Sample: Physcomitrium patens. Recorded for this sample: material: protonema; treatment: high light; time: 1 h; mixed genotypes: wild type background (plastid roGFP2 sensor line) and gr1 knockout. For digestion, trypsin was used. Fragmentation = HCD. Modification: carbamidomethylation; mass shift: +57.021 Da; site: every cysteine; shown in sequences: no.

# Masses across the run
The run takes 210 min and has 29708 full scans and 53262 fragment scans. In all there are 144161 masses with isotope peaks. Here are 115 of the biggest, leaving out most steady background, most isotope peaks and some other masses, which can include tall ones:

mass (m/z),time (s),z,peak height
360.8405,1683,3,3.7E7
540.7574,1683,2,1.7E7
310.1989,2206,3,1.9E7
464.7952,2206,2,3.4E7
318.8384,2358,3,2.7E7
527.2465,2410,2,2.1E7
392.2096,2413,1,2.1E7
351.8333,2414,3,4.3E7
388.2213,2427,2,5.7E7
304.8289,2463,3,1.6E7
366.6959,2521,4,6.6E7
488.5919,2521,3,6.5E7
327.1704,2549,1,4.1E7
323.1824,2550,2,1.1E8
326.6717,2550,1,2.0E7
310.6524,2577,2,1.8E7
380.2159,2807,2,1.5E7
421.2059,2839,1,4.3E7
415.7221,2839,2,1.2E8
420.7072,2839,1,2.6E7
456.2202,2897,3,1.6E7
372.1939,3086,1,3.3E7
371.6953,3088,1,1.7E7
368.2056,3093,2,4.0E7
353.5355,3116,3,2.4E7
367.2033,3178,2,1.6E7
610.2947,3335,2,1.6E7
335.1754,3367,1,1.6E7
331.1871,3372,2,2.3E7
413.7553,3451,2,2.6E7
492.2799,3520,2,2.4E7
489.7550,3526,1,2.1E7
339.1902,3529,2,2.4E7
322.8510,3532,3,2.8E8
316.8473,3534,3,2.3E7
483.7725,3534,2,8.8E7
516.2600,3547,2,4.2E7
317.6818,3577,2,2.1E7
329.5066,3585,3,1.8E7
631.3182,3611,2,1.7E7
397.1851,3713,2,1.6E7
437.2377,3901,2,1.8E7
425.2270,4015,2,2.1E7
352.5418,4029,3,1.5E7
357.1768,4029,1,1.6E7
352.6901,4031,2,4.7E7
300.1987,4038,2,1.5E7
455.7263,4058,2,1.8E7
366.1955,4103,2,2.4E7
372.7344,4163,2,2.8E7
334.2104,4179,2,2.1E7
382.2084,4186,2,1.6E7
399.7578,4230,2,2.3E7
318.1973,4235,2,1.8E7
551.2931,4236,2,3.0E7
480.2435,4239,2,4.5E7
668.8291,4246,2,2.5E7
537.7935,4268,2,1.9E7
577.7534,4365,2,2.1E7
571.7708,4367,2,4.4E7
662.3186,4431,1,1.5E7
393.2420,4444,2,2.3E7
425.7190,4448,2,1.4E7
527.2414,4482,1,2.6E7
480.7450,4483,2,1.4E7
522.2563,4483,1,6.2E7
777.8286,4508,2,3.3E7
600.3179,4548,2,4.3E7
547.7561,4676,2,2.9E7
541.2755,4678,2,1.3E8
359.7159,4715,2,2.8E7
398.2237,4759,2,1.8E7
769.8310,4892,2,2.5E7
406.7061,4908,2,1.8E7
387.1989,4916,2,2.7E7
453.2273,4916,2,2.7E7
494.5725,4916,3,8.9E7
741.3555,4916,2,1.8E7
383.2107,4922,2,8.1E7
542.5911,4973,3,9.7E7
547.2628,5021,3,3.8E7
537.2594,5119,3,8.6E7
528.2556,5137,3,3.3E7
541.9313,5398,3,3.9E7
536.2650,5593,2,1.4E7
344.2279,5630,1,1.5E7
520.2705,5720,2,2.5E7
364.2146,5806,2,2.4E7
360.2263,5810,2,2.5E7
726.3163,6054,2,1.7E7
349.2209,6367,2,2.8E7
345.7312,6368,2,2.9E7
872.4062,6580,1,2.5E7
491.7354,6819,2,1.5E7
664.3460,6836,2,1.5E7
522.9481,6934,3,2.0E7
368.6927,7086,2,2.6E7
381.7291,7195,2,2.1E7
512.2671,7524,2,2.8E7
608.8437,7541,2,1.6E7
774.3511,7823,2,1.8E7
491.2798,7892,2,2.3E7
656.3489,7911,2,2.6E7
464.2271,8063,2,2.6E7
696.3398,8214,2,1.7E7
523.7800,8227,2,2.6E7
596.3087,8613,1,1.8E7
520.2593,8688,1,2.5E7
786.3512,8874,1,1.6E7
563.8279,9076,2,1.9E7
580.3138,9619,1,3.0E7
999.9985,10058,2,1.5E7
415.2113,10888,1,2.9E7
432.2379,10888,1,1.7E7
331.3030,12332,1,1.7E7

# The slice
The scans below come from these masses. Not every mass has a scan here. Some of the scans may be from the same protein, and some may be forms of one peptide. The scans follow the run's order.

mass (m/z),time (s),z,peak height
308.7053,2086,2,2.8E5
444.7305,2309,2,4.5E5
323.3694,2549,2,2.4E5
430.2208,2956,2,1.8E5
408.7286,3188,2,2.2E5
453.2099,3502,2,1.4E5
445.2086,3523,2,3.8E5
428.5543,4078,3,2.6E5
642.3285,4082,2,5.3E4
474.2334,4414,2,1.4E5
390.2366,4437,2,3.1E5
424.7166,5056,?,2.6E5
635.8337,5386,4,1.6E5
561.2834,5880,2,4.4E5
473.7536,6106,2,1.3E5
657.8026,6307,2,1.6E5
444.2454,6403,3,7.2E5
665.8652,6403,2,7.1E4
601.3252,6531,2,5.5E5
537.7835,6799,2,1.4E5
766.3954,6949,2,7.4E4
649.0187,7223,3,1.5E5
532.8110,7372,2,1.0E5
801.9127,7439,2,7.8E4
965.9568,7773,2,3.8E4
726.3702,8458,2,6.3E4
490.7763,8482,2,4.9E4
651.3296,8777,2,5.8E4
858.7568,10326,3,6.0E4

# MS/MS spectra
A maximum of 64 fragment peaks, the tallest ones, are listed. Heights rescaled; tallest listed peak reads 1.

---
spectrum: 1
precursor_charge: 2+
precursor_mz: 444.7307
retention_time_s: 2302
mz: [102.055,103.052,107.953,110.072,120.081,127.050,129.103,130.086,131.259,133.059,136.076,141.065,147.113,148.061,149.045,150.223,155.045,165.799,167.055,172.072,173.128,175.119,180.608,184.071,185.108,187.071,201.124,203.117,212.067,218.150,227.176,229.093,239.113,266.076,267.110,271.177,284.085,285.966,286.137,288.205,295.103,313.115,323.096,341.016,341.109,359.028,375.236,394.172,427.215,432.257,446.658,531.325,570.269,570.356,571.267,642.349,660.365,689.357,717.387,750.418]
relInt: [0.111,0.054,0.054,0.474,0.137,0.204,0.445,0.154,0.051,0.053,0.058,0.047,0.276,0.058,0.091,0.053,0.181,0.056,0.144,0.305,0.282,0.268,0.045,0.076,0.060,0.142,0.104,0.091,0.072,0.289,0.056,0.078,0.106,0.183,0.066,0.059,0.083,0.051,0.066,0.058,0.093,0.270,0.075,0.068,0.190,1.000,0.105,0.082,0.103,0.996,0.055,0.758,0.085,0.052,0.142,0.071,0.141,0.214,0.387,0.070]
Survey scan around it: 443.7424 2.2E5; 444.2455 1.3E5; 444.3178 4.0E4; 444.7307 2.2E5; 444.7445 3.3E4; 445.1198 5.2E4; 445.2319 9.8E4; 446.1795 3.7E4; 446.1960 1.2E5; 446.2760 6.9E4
Leading candidate: GNGEVGSIR
Conf.: secure
Also possible: none
Ions assigned:
175.119: y1 +R
288.205: y2 +I
375.236: y3 +S
432.257: y4 +G
531.325: y5 +V
660.365: y6 +E
717.387: y7 +G
172.072: b2 +GN
229.093: b3 +G
271.177: y2-NH3
155.045: b2-NH3
212.067: b3-NH3
341.109: b4-NH3
286.137: internal-GEV
102.055: Imm-E

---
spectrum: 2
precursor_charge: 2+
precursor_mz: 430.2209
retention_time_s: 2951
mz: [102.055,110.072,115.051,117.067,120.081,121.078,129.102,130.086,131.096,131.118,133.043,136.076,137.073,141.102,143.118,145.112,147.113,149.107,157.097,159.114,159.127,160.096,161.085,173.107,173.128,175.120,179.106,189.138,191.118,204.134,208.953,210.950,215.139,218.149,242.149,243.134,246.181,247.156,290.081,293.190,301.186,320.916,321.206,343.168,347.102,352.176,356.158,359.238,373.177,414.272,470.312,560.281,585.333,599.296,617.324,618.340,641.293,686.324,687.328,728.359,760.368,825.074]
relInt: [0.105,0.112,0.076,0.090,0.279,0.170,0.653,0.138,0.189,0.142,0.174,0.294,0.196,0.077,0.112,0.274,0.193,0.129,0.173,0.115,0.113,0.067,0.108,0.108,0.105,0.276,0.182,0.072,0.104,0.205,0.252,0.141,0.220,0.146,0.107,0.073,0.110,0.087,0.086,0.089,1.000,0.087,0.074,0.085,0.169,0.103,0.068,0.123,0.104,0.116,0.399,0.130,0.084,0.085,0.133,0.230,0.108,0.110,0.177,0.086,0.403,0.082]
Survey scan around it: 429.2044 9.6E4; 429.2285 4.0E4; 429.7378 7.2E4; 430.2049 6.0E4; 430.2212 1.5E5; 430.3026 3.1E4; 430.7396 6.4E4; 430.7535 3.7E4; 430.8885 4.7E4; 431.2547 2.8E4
Leading candidate: VGCEIPGK
Conf.: secure
Also possible: none
Ions assigned:
147.113: y1 +K
204.134: y2 +G
301.186: y3 +P
414.272: y4 +I
352.176: y6 2+ +CE
760.368: y7 +G
157.097: b2 +VG
130.086: y1-NH3
686.324: y6-NH3
343.168: y6-H2O 2+
129.102: a2
347.102: internal-GCE
102.055: Imm-E
133.043: Imm-C(cam)

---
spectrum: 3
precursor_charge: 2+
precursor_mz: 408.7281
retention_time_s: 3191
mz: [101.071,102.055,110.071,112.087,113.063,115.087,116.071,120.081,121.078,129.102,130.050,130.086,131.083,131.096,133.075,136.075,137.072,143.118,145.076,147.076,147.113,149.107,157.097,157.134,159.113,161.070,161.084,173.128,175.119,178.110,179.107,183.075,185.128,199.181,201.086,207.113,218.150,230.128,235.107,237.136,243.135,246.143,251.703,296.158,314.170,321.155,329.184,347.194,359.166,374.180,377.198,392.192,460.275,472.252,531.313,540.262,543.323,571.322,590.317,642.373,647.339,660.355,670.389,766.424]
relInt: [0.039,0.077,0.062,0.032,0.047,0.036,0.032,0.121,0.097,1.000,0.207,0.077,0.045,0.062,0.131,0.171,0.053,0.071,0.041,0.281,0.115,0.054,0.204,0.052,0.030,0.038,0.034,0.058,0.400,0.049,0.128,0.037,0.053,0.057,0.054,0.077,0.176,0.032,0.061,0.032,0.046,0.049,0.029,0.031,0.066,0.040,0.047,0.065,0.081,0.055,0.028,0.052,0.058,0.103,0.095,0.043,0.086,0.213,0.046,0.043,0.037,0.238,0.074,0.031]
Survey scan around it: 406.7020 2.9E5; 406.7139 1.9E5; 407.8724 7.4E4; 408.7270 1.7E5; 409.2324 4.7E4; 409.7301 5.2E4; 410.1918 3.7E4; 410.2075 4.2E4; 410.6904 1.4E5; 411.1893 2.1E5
Leading candidate: GVEALEAK
Conf.: secure
Also possible: none
Ions assigned:
147.113: y1 +K
218.150: y2 +A
347.194: y3 +E
460.275: y4 +L
531.313: y5 +A
660.355: y6 +E
157.097: b2 +GV
130.086: y1-NH3
329.184: y3-H2O
129.102: a2
296.158: internal-EAL-H2O
314.170: internal-EAL
102.055: Imm-E

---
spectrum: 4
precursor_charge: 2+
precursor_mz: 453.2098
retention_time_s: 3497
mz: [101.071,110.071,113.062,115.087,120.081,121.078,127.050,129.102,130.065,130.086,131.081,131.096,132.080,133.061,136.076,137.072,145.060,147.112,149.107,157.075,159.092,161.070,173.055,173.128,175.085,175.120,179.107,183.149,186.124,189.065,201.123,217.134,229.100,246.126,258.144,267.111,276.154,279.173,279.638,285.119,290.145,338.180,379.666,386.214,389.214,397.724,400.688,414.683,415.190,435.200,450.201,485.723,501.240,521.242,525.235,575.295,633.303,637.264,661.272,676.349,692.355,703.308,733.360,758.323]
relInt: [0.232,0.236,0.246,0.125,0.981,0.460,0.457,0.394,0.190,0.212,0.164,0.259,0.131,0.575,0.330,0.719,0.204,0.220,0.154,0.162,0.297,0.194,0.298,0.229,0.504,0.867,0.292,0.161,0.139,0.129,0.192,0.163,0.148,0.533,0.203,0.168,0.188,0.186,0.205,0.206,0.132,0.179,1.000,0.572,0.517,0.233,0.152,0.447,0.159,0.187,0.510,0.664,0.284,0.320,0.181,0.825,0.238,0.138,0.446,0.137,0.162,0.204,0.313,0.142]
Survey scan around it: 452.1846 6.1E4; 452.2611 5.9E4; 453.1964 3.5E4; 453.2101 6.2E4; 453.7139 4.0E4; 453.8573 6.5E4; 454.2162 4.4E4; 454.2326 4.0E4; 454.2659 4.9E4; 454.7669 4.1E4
Leading candidate: GDGTWVDR
Conf.: secure
Also possible: none
Ions assigned:
175.120: y1 +R
290.145: y2 +D
389.214: y3 +V
575.295: y4 +W
676.349: y5 +T
733.360: y6 +G
173.055: b2 +GD
279.638: y4-NH3 2+
145.060: a2
159.092: Imm-W

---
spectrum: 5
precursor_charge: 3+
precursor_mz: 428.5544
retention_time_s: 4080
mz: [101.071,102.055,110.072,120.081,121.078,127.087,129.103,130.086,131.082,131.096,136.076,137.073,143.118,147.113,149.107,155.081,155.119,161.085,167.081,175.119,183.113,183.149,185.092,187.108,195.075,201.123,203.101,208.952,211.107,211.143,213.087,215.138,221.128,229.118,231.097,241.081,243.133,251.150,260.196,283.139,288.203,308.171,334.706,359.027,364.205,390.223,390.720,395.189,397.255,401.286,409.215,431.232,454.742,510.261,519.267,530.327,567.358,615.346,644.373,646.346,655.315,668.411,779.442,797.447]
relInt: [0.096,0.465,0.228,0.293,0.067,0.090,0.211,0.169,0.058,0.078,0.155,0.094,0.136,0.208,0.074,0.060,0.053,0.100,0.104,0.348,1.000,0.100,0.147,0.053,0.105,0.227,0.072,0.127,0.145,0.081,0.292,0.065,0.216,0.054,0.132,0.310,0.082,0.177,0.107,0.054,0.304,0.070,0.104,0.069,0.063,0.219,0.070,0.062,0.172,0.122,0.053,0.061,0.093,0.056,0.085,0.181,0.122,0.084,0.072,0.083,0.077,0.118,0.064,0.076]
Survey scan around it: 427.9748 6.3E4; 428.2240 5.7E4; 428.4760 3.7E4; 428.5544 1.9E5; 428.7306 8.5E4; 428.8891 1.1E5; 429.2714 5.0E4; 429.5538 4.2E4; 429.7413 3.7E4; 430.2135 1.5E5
Leading candidate: EVEEETGIHIK
Conf.: secure
Also possible: none
Ions assigned:
147.113: y1 +K
260.196: y2 +I
397.255: y3 +H
567.358: y5 +GI
668.411: y6 +T
334.706: y6 2+
797.447: y7 +E
229.118: b2 +EV
129.103: y1-H2O
130.086: y1-NH3
779.442: y7-H2O
390.223: y7-H2O 2+
390.720: y7-NH3 2+
454.742: y8-H2O 2+
519.267: y9-H2O 2+
211.107: b2-H2O
102.055: a1
201.123: a2
308.171: internal-GIH
409.215: internal-TGIH
110.072: Imm-H

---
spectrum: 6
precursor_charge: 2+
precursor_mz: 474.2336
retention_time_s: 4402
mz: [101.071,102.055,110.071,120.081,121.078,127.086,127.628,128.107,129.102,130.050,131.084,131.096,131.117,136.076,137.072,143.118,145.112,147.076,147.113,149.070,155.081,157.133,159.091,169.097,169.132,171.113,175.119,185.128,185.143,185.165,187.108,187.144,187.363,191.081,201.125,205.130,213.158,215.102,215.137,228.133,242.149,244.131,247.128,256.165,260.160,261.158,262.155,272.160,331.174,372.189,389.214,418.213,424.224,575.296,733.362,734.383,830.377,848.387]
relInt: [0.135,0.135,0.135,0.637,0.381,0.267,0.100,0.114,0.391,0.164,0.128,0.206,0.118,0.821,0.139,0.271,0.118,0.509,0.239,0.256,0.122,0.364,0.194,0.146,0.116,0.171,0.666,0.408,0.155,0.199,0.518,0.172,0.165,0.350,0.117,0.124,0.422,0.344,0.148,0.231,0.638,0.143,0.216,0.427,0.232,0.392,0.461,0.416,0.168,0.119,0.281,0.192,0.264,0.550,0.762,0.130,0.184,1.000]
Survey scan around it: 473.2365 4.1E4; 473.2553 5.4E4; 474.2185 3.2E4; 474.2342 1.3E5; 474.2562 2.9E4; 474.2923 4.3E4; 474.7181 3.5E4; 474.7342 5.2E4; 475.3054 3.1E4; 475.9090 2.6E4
Leading candidate: VDGTWVDR
Conf.: favoured
Also possible: none
Ions assigned:
175.119: y1 +R
389.214: y3 +VD
575.296: y4 +W
733.362: y6 +GT
848.387: y7 +D
215.102: b2 +VD
372.189: y3-NH3
830.377: y7-H2O
187.108: a2
244.131: a3
159.091: Imm-W

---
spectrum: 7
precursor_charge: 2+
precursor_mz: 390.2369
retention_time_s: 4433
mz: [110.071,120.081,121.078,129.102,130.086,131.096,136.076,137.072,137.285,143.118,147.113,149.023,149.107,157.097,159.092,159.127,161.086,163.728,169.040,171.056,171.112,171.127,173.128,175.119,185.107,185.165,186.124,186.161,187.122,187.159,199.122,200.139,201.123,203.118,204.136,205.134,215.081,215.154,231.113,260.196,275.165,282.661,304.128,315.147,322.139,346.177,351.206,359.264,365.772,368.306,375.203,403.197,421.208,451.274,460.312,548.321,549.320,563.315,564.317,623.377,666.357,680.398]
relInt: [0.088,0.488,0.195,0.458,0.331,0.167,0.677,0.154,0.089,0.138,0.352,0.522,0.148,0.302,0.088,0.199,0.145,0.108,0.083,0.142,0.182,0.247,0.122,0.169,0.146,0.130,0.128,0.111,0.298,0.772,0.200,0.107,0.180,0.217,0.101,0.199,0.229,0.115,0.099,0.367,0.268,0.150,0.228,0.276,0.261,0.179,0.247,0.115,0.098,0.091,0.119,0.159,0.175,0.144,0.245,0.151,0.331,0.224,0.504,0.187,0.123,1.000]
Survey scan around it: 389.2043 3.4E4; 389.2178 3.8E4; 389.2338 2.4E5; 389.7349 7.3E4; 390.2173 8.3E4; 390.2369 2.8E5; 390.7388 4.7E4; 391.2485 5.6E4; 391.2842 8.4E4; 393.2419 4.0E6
Leading candidate: VGYTVLK
Conf.: secure
Also possible: none
Ions assigned:
147.113: y1 +K
260.196: y2 +L
359.264: y3 +V
460.312: y4 +T
623.377: y5 +Y
680.398: y6 +G
157.097: b2 +VG
421.208: b4 +YT
130.086: y1-NH3
403.197: b4-H2O
129.102: a2
304.128: internal-GYT-H2O
322.139: internal-GYT
136.076: Imm-Y

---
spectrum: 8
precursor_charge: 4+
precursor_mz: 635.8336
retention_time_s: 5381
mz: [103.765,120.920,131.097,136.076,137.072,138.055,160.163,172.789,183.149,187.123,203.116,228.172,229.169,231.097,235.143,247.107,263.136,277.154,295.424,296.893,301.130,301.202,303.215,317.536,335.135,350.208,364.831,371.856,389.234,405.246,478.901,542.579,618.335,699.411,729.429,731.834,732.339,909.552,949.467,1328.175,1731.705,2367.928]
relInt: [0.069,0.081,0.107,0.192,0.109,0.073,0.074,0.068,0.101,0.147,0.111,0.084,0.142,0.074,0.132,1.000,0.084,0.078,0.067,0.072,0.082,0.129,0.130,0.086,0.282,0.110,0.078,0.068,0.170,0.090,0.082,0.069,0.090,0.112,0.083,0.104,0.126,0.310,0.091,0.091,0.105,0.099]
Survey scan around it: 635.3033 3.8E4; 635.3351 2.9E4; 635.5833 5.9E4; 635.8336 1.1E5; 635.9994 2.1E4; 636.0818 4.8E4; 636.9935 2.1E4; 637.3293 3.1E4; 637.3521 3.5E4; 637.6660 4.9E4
Leading candidate: VYEGSDHPHIAQQPAPLPIADKR with an M+1 precursor
Conf.: uncertain
Also possible: none
Ions assigned:
303.215: y2 +KR
699.411: y6
350.208: y6 2+
909.552: y8 +PL
263.136: b2 +VY
731.834: b13 2+
235.143: a2
136.076: Imm-Y
732.339: b13 2+ M+1

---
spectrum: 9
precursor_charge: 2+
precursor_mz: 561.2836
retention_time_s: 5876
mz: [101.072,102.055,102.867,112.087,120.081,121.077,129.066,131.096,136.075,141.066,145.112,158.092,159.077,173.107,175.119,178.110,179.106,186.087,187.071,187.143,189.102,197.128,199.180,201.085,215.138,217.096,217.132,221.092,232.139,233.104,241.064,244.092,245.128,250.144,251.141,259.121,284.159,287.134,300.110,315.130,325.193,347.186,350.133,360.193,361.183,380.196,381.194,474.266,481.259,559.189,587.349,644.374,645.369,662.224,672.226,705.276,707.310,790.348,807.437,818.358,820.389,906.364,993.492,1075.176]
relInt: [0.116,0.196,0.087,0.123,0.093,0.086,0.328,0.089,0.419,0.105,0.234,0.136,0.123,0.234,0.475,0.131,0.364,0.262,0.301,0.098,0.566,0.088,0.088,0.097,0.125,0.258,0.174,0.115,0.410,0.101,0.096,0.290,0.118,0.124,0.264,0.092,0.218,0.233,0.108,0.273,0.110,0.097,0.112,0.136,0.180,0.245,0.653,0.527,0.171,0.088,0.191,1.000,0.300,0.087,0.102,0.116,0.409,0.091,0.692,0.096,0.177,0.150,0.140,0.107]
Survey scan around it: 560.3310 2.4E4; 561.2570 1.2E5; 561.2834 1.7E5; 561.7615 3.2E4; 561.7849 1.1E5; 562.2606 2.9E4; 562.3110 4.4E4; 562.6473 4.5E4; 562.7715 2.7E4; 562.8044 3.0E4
Leading candidate: AGGEYGILEGR
Conf.: secure
Also possible: none
Ions assigned:
175.119: y1 +R
232.139: y2 +G
361.183: y3 +E
474.266: y4 +L
587.349: y5 +I
644.374: y6 +G
807.437: y7 +Y
993.492: y9 +GE
129.066: b2 +AG
186.087: b3 +G
315.130: b4 +E
101.072: a2
158.092: a3
287.134: a4
244.092: internal-GGE
350.133: internal-GEY
102.055: Imm-E
112.087: Imm-R-NH3
136.075: Imm-Y

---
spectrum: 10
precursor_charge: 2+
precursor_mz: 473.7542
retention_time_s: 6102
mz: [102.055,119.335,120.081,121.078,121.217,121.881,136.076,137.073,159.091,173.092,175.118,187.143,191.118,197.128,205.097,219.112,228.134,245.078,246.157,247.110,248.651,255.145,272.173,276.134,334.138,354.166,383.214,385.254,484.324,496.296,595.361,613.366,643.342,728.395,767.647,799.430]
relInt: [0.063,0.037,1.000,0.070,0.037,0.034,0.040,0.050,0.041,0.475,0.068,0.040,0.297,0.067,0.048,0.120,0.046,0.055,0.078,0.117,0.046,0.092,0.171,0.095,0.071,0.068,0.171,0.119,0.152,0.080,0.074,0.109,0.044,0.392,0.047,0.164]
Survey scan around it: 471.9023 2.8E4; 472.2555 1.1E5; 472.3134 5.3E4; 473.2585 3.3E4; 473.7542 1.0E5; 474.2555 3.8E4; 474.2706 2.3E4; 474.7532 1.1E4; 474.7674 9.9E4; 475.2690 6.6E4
Leading candidate: FADEVLPR
Conf.: secure
Also possible: none
Ions assigned:
175.118: y1 +R
272.173: y2 +P
385.254: y3 +L
484.324: y4 +V
613.366: y5 +E
728.395: y6 +D
799.430: y7 +A
219.112: b2 +FA
334.138: b3 +D
255.145: y2-NH3
595.361: y5-H2O
191.118: a2
245.078: internal-DE
102.055: Imm-E
120.081: Imm-F

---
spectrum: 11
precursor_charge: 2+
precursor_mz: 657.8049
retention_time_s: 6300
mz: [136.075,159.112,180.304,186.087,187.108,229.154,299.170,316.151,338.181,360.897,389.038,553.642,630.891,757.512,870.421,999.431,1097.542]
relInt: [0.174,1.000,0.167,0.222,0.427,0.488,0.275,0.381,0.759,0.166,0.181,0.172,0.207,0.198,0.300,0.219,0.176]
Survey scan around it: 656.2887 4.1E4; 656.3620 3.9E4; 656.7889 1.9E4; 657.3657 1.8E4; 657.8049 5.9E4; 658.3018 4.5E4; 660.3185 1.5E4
Leading candidate: SVEEGGVGFDYR
Conf.: uncertain
Also possible: none
Ions assigned:
338.181: y2 +YR
870.421: y8
187.108: b2 +SV
316.151: b3 +E
159.112: a2
136.075: Imm-Y

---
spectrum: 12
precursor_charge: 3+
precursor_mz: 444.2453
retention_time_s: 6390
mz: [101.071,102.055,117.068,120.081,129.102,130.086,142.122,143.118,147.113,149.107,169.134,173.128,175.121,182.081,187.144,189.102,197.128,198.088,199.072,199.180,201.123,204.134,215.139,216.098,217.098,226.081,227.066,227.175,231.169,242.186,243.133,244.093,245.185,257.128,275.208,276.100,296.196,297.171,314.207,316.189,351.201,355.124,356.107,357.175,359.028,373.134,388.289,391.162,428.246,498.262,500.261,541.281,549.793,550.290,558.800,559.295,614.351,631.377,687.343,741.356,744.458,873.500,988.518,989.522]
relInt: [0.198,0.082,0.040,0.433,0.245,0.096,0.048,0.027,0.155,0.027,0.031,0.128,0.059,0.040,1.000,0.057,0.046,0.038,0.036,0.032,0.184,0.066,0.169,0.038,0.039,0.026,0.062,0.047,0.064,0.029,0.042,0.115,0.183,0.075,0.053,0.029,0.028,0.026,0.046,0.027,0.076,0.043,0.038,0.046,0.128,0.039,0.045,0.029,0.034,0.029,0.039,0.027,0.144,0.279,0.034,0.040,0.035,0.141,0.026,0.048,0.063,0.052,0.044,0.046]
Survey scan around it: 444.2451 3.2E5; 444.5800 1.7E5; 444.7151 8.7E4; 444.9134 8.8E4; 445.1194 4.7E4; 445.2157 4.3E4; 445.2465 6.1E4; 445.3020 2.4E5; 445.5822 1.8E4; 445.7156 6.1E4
Leading candidate: TIQDEINELKK
Conf.: secure
Also possible: none
Ions assigned:
147.113: y1 +K
275.208: y2 +K
388.289: y3 +L
631.377: y5 +NE
316.189: y5 2+
744.458: y6 +I
873.500: y7 +E
988.518: y8 +D
558.800: y9 2+ +Q
215.139: b2 +TI
129.102: y1-H2O
130.086: y1-NH3
614.351: y5-NH3
428.246: y7-H2O 2+
549.793: y9-H2O 2+
550.290: y9-NH3 2+
197.128: b2-H2O
187.144: a2
216.098: internal-QD-CO
242.186: internal-LK
243.133: internal-EI
244.093: internal-QD
355.124: internal-QDE-H2O
357.175: internal-IQD
373.134: internal-QDE
101.071: Imm-Q
102.055: Imm-E
989.522: y8 M+1

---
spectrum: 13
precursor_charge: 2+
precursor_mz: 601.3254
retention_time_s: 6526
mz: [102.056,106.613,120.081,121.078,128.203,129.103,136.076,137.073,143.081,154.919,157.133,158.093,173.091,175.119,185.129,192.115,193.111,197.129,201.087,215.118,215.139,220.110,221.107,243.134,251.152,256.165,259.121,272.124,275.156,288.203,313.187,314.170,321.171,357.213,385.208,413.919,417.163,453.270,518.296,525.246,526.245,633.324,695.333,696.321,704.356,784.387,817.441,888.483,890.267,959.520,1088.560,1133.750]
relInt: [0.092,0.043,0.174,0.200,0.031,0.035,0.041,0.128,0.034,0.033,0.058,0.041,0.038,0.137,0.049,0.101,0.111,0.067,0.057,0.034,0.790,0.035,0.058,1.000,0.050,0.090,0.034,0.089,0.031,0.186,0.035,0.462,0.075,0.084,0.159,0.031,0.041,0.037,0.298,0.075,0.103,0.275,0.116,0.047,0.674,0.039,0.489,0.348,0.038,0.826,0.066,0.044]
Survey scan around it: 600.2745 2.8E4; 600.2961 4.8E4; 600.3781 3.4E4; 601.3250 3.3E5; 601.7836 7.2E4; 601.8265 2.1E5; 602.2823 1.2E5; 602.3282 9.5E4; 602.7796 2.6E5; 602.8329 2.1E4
Leading candidate: LEAALADTEIR
Conf.: secure
Also possible: none
Ions assigned:
175.119: y1 +R
288.203: y2 +I
518.296: y4 +TE
633.324: y5 +D
704.356: y6 +A
817.441: y7 +L
888.483: y8 +A
959.520: y9 +A
1088.560: y10 +E
243.134: b2 +LE
314.170: b3 +A
385.208: b4 +A
158.093: y1-NH3
215.139: a2
357.213: a4
143.081: internal-AA
157.133: internal-AL-CO
173.091: internal-EA-CO
185.129: internal-AL
201.087: internal-EA
256.165: internal-AAL
272.124: internal-EAA
417.163: internal-ADTE
102.056: Imm-E

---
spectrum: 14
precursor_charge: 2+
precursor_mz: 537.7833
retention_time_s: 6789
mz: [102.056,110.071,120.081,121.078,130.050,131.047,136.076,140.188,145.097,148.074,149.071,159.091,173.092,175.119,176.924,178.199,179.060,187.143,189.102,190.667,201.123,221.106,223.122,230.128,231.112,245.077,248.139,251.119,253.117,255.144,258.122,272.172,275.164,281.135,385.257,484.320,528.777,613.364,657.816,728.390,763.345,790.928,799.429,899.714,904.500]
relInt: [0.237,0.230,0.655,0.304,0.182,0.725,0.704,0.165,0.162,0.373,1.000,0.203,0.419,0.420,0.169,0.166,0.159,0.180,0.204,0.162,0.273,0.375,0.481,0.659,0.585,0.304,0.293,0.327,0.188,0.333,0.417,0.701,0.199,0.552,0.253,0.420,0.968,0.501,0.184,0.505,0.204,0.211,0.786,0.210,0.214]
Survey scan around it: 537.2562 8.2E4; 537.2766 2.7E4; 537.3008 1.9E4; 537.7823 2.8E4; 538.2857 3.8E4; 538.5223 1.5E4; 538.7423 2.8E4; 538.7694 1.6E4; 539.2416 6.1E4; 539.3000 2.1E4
Compared with scan 10, this peptide measures about 128.06 Da heavier. Recurring here: that scan's y1, y2, y3, y4, y5, y6 and y7.
Leading candidate: QFADEVLPR
Conf.: secure
Also possible: none
Ions assigned:
175.119: y1 +R
272.172: y2 +P
385.257: y3 +L
484.320: y4 +V
613.364: y5 +E
728.390: y6 +D
799.429: y7 +A
255.144: y2-NH3
258.122: b2-H2O
248.139: a2
528.777: precursor-H2O 2+
102.056: Imm-E
120.081: Imm-F

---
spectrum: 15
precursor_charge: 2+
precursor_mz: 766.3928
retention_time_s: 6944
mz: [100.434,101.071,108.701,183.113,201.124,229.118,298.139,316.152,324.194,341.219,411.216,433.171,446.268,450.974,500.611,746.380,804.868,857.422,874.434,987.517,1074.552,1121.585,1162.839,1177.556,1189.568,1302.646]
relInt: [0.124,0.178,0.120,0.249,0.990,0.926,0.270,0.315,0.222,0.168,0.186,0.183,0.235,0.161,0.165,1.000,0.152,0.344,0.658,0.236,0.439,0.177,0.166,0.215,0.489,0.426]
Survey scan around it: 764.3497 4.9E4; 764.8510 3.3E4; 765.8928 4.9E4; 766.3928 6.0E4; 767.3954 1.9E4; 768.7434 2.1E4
Leading candidate: EVIDSLQGQDTGLR with an M+1 precursor
Conf.: secure
Also possible: none
Ions assigned:
446.268: y4
746.380: y7 +GQD
874.434: y8 +Q
987.517: y9 +L
1074.552: y10 +S
1189.568: y11 +D
1302.646: y12 +I
229.118: b2 +EV
857.422: y8-NH3
324.194: b3-H2O
201.124: a2
298.139: internal-IDS-H2O
316.152: internal-IDS
101.071: Imm-Q

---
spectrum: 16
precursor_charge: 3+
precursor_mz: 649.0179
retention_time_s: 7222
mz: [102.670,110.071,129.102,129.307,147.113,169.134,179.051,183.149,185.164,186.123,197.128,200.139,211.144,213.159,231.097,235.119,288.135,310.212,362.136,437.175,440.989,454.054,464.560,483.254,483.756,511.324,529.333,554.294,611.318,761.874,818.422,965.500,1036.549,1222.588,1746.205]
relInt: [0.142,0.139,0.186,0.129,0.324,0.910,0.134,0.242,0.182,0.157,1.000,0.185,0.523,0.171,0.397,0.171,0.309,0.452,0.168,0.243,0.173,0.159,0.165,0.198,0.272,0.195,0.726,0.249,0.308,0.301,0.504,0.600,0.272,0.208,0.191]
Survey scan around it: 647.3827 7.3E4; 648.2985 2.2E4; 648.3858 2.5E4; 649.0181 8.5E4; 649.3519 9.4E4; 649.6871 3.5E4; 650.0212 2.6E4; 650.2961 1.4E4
Leading candidate: IPVISNVDAAPHSDPATIK
Conf.: secure
Also possible: none
Ions assigned:
147.113: y1 +K
529.333: y5
965.500: y9
483.254: y9 2+
1036.549: y10 +A
554.294: y11 2+ +A
1222.588: y12 +D
761.874: y15 2+ +SNV
818.422: y16 2+ +I
611.318: y18 3+ +PV
211.144: b2 +IP
310.212: b3 +V
129.102: y1-H2O
511.324: y5-H2O
183.149: a2
169.134: internal-PV-CO
185.164: internal-VI-CO
197.128: internal-PV
213.159: internal-VI
235.119: internal-PH
437.175: internal-PHSD
110.071: Imm-H

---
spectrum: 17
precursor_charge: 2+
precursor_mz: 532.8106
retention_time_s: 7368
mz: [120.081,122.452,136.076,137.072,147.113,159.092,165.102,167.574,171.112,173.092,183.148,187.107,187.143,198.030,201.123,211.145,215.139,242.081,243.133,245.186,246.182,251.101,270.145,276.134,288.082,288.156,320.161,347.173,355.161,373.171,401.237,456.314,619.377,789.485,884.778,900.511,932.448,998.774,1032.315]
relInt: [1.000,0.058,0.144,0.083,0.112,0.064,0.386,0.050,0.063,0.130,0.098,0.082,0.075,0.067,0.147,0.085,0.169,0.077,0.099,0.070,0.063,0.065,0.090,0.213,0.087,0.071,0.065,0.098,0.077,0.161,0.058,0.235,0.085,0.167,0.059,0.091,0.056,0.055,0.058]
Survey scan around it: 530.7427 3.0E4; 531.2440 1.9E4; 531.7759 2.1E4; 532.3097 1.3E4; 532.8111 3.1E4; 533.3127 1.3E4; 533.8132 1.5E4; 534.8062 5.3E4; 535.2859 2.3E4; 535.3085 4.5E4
Leading candidate: FQAVYPIVK
Conf.: secure
Also possible: none
Ions assigned:
147.113: y1 +K
246.182: y2 +V
456.314: y4 +PI
619.377: y5 +Y
789.485: y7 +AV
276.134: b2 +FQ
347.173: b3 +A
900.511: b8-H2O
171.112: internal-AV
183.148: internal-PI-CO
211.145: internal-PI
120.081: Imm-F
136.076: Imm-Y

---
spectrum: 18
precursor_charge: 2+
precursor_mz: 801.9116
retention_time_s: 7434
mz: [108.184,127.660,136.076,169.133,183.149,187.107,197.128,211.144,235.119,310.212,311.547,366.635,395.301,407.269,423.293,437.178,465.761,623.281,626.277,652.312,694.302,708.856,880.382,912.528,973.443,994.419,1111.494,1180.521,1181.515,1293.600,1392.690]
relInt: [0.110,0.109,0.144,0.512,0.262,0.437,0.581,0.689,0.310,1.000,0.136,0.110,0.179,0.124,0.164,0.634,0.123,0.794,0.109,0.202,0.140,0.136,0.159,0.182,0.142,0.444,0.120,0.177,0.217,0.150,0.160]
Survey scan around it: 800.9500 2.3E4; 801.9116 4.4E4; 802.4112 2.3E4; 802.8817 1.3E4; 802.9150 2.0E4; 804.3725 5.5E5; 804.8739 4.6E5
Against scan 16, this peptide measures about 342.22 Da lighter. Shared peaks include that scan's b2 and b3. Moved by the same mass: that scan's y5 to 187.107 (y2 here), y9 to 623.281 (y6 here), y12 to 880.382 (y9 here).
Leading candidate: IPVISNVDAAPHSDPA
Conf.: probable
Also possible: none
Ions assigned:
187.107: y2 +PA
623.281: y6
694.302: y7 +A
880.382: y9 +DA
1180.521: y12 +SNV
1293.600: y13 +I
1392.690: y14 +V
211.144: b2 +IP
310.212: b3 +V
423.293: b4 +I
708.856: b14 2+
183.149: a2
395.301: a4
169.133: internal-PV-CO
197.128: internal-PV
235.119: internal-PH
437.178: internal-PHSD
1181.515: y12 M+1

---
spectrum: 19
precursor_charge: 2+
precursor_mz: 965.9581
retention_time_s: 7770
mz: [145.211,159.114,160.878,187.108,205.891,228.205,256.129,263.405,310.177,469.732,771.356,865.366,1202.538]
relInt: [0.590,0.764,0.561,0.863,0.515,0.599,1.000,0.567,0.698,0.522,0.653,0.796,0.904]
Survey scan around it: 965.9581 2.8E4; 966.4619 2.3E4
Leading candidate: SVSVGAEVTTNDGAFADYK
Conf.: uncertain
Also possible: none
Ions assigned:
310.177: y2 +YK
771.356: y7
1202.538: y11
187.108: b2 +SV
256.129: b3-H2O
159.114: a2

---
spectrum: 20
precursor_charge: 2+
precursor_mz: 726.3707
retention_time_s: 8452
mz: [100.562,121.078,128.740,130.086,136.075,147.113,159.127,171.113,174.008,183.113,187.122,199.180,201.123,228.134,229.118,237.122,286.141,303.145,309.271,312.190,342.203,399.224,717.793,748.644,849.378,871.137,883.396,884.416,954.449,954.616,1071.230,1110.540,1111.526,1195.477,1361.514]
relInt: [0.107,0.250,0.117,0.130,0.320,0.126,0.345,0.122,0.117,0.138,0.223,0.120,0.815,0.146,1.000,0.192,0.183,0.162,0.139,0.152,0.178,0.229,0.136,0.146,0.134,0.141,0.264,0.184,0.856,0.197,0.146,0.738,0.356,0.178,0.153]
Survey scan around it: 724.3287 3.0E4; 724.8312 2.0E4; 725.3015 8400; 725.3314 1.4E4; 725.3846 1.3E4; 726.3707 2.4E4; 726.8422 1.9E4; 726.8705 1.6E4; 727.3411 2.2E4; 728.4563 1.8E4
Leading candidate: DLIGVAYTEDEVK
Conf.: secure
Also possible: none
Ions assigned:
147.113: y1 +K
883.396: y7
954.449: y8 +A
1110.540: y10 +GV
229.118: b2 +DL
342.203: b3 +I
399.224: b4 +G
130.086: y1-NH3
201.123: a2
171.113: internal-IG
228.134: internal-GVA
136.075: Imm-Y

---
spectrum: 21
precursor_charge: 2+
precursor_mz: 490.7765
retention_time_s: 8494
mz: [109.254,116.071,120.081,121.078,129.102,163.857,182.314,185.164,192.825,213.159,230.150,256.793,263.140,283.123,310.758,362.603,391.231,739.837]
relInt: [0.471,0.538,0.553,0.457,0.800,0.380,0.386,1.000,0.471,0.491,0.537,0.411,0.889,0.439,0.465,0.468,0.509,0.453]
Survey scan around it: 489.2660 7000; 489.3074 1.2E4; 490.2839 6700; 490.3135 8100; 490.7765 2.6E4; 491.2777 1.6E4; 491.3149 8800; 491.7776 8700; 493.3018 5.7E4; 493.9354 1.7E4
Leading candidate: VLEFTKFP
Conf.: secure
Also possible: none
Ions assigned:
116.071: y1 +P
263.140: y2 +F
391.231: y3 +K
213.159: b2 +VL
185.164: a2
230.150: internal-TK
120.081: Imm-F

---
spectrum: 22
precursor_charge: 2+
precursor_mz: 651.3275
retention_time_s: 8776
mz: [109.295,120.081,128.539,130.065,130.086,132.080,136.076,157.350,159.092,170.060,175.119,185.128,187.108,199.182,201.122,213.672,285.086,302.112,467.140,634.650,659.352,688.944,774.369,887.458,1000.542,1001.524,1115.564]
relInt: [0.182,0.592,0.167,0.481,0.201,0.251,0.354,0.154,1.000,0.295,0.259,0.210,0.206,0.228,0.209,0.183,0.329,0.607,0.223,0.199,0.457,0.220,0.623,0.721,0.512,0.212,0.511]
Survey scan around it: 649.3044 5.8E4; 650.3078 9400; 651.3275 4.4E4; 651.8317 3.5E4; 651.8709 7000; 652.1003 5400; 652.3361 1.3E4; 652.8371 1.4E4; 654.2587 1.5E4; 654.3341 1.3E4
Leading candidate: WDLLDNEQLR
Conf.: secure
Also possible: none
Ions assigned:
175.119: y1 +R
659.352: y5
774.369: y6 +D
887.458: y7 +L
1000.542: y8 +L
1115.564: y9 +D
302.112: b2 +WD
159.092: Imm-W

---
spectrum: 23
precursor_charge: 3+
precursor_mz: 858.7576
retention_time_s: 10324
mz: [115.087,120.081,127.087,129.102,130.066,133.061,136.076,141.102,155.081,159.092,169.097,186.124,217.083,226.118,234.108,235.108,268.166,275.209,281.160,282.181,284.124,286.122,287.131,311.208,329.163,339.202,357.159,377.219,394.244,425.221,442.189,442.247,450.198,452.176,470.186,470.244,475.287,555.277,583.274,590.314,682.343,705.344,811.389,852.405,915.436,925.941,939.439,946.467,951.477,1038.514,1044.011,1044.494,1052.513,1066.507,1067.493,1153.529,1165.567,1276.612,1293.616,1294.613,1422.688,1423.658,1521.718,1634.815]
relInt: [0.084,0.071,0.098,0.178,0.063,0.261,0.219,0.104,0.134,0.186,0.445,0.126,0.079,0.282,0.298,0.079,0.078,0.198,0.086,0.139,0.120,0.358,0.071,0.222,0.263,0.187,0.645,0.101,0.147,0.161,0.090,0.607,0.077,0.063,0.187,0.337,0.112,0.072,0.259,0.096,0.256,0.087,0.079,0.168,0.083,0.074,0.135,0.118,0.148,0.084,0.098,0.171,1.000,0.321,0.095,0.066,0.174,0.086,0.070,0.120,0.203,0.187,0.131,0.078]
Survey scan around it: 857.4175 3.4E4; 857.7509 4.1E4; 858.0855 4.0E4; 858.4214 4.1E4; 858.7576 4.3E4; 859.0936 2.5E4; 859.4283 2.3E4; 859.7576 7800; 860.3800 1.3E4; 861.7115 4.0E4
Leading candidate: MGPAIPDAGELVEQVDVFDDAEKK with an M+1 precursor
Conf.: secure
Also possible: none
Ions assigned:
275.209: y2 +KK
475.287: y4 +AE
590.314: y5 +D
705.344: y6 +D
852.405: y7 +F
951.477: y8 +V
1066.507: y9 +D
1165.567: y10 +V
1293.616: y11 +Q
1422.688: y12 +E
1521.718: y13 +V
1634.815: y14 +L
946.467: y17 2+ +AGE
286.122: b3 +MGP
357.159: b4 +A
470.244: b5 +I
939.439: b10
1052.513: b11 +L
129.102: y1-H2O
1276.612: y11-NH3
1044.011: y19-NH3 2+
329.163: a4
442.247: a5
127.087: internal-GP-CO
141.102: internal-PA-CO
155.081: internal-GP
169.097: internal-PA
226.118: internal-GPA
282.181: internal-PAI
284.124: internal-PDA
339.202: internal-GPAI
470.186: internal-PDAGE
583.274: internal-PDAGEL
120.081: Imm-F
1294.613: y11 M+1

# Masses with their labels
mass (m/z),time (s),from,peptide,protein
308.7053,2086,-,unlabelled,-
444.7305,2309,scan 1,GNGEVGSIR,Bet v I/Major latex protein domain-containing protein (A0A7I4E8Q7)
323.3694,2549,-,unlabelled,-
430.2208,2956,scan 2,VGCEIPGK,"1,4-alpha-glucan branching enzyme (A0A2K1J8F9)"
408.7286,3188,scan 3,GVEALEAK,Malonyl-CoA:ACP transacylase (MAT) domain-containing protein (A0A7I4C118)
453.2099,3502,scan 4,GDGTWVDR,"1,4-alpha-glucan branching enzyme (A0A2K1J8F9)"
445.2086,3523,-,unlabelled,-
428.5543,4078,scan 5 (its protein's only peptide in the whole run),EVEEETGIHIK,Nudix hydrolase domain-containing protein (A0A2K1JCU7) (rests on one peptide)
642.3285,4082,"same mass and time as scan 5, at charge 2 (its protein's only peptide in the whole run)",EVEEETGIHIK,Nudix hydrolase domain-containing protein (A0A2K1JCU7) (rests on one peptide)
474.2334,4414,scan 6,VDGTWVDR (uncertain),"a variant or close relative of 1,4-alpha-glucan branching enzyme (A0A2K1J8F9), if the peptide is right"
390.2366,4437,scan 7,VGYTVLK,Bet v I/Major latex protein domain-containing protein (A0A7I4E8Q7)
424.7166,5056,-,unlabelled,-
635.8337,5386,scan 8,VYEGSDHPHIAQQPAPLPIADKR with an M+1 precursor (uncertain),"Large ribosomal subunit protein uL13c (A0A2K1IH94), if the peptide is right"
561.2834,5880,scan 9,AGGEYGILEGR,Uncharacterized protein (A0A2K1KI95)
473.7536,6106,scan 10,FADEVLPR,"1,4-alpha-glucan branching enzyme (A0A2K1J8F9)"
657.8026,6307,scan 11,SVEEGGVGFDYR (uncertain),"1,4-alpha-glucan branching enzyme (A0A2K1J8F9), if the peptide is right"
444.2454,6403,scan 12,TIQDEINELKK,Uncharacterized protein (A0A2K1KI95)
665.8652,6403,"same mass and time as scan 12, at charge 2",TIQDEINELKK,Uncharacterized protein (A0A2K1KI95)
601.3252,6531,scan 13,LEAALADTEIR,Malonyl-CoA:ACP transacylase (MAT) domain-containing protein (A0A7I4C118)
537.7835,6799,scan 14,QFADEVLPR,"1,4-alpha-glucan branching enzyme (A0A2K1J8F9)"
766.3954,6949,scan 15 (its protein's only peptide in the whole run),EVIDSLQGQDTGLR with an M+1 precursor,Nudix hydrolase domain-containing protein (A0A2K1JCU7) (rests on one peptide)
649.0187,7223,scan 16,IPVISNVDAAPHSDPATIK,Malonyl-CoA:ACP transacylase (MAT) domain-containing protein (A0A7I4C118)
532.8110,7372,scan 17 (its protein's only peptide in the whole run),FQAVYPIVK,Uncharacterized protein (A9S242) (rests on one peptide)
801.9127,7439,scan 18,IPVISNVDAAPHSDPA,Malonyl-CoA:ACP transacylase (MAT) domain-containing protein (A0A7I4C118)
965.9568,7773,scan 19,SVSVGAEVTTNDGAFADYK (uncertain),"Malonyl-CoA:ACP transacylase (MAT) domain-containing protein (A0A7I4C118), if the peptide is right"
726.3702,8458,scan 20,DLIGVAYTEDEVK,Cytochrome c domain-containing protein (A0A2K1KBX7)
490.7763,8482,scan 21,VLEFTKFP,Uncharacterized protein (A0A2K1KI95)
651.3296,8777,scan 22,WDLLDNEQLR,"a variant or close relative of 1,4-alpha-glucan branching enzyme (A0A2K1J8F9)"
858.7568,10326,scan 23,MGPAIPDAGELVEQVDVFDDAEKK with an M+1 precursor,Bet v I/Major latex protein domain-containing protein (A0A7I4E8Q7)

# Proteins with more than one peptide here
- Scans 1, 7 and 23: 3 peptides of Bet v I/Major latex protein domain-containing protein (LOC112284867, A0A7I4E8Q7). These scans cover residues 190-198 and 202-232 of its 374 residues.
- Scans 2, 4, 10, 14 and 22: 5 peptides of 1,4-alpha-glucan branching enzyme (LOC112293521, A0A2K1J8F9) or of its close relatives. Scans 6 and 11 may belong here too.
- Scans 3, 13, 16 and 18: 4 peptides of Malonyl-CoA:ACP transacylase (MAT) domain-containing protein (LOC112273646, A0A7I4C118). These scans cover residues 268-275, 305-315 and 319-337 of its 393 residues. Scan 19 may belong here too.
- Scans 5 and 15: 2 peptides of Nudix hydrolase domain-containing protein (LOC112291990, A0A2K1JCU7). These scans cover residues 230-240 and 282-295 of its 348 residues.
- Scans 9, 12 and 21: 3 peptides of Uncharacterized protein (LOC112282215, A0A2K1KI95). These scans cover residues 130-140, 172-182 and 310-317 of its 317 residues.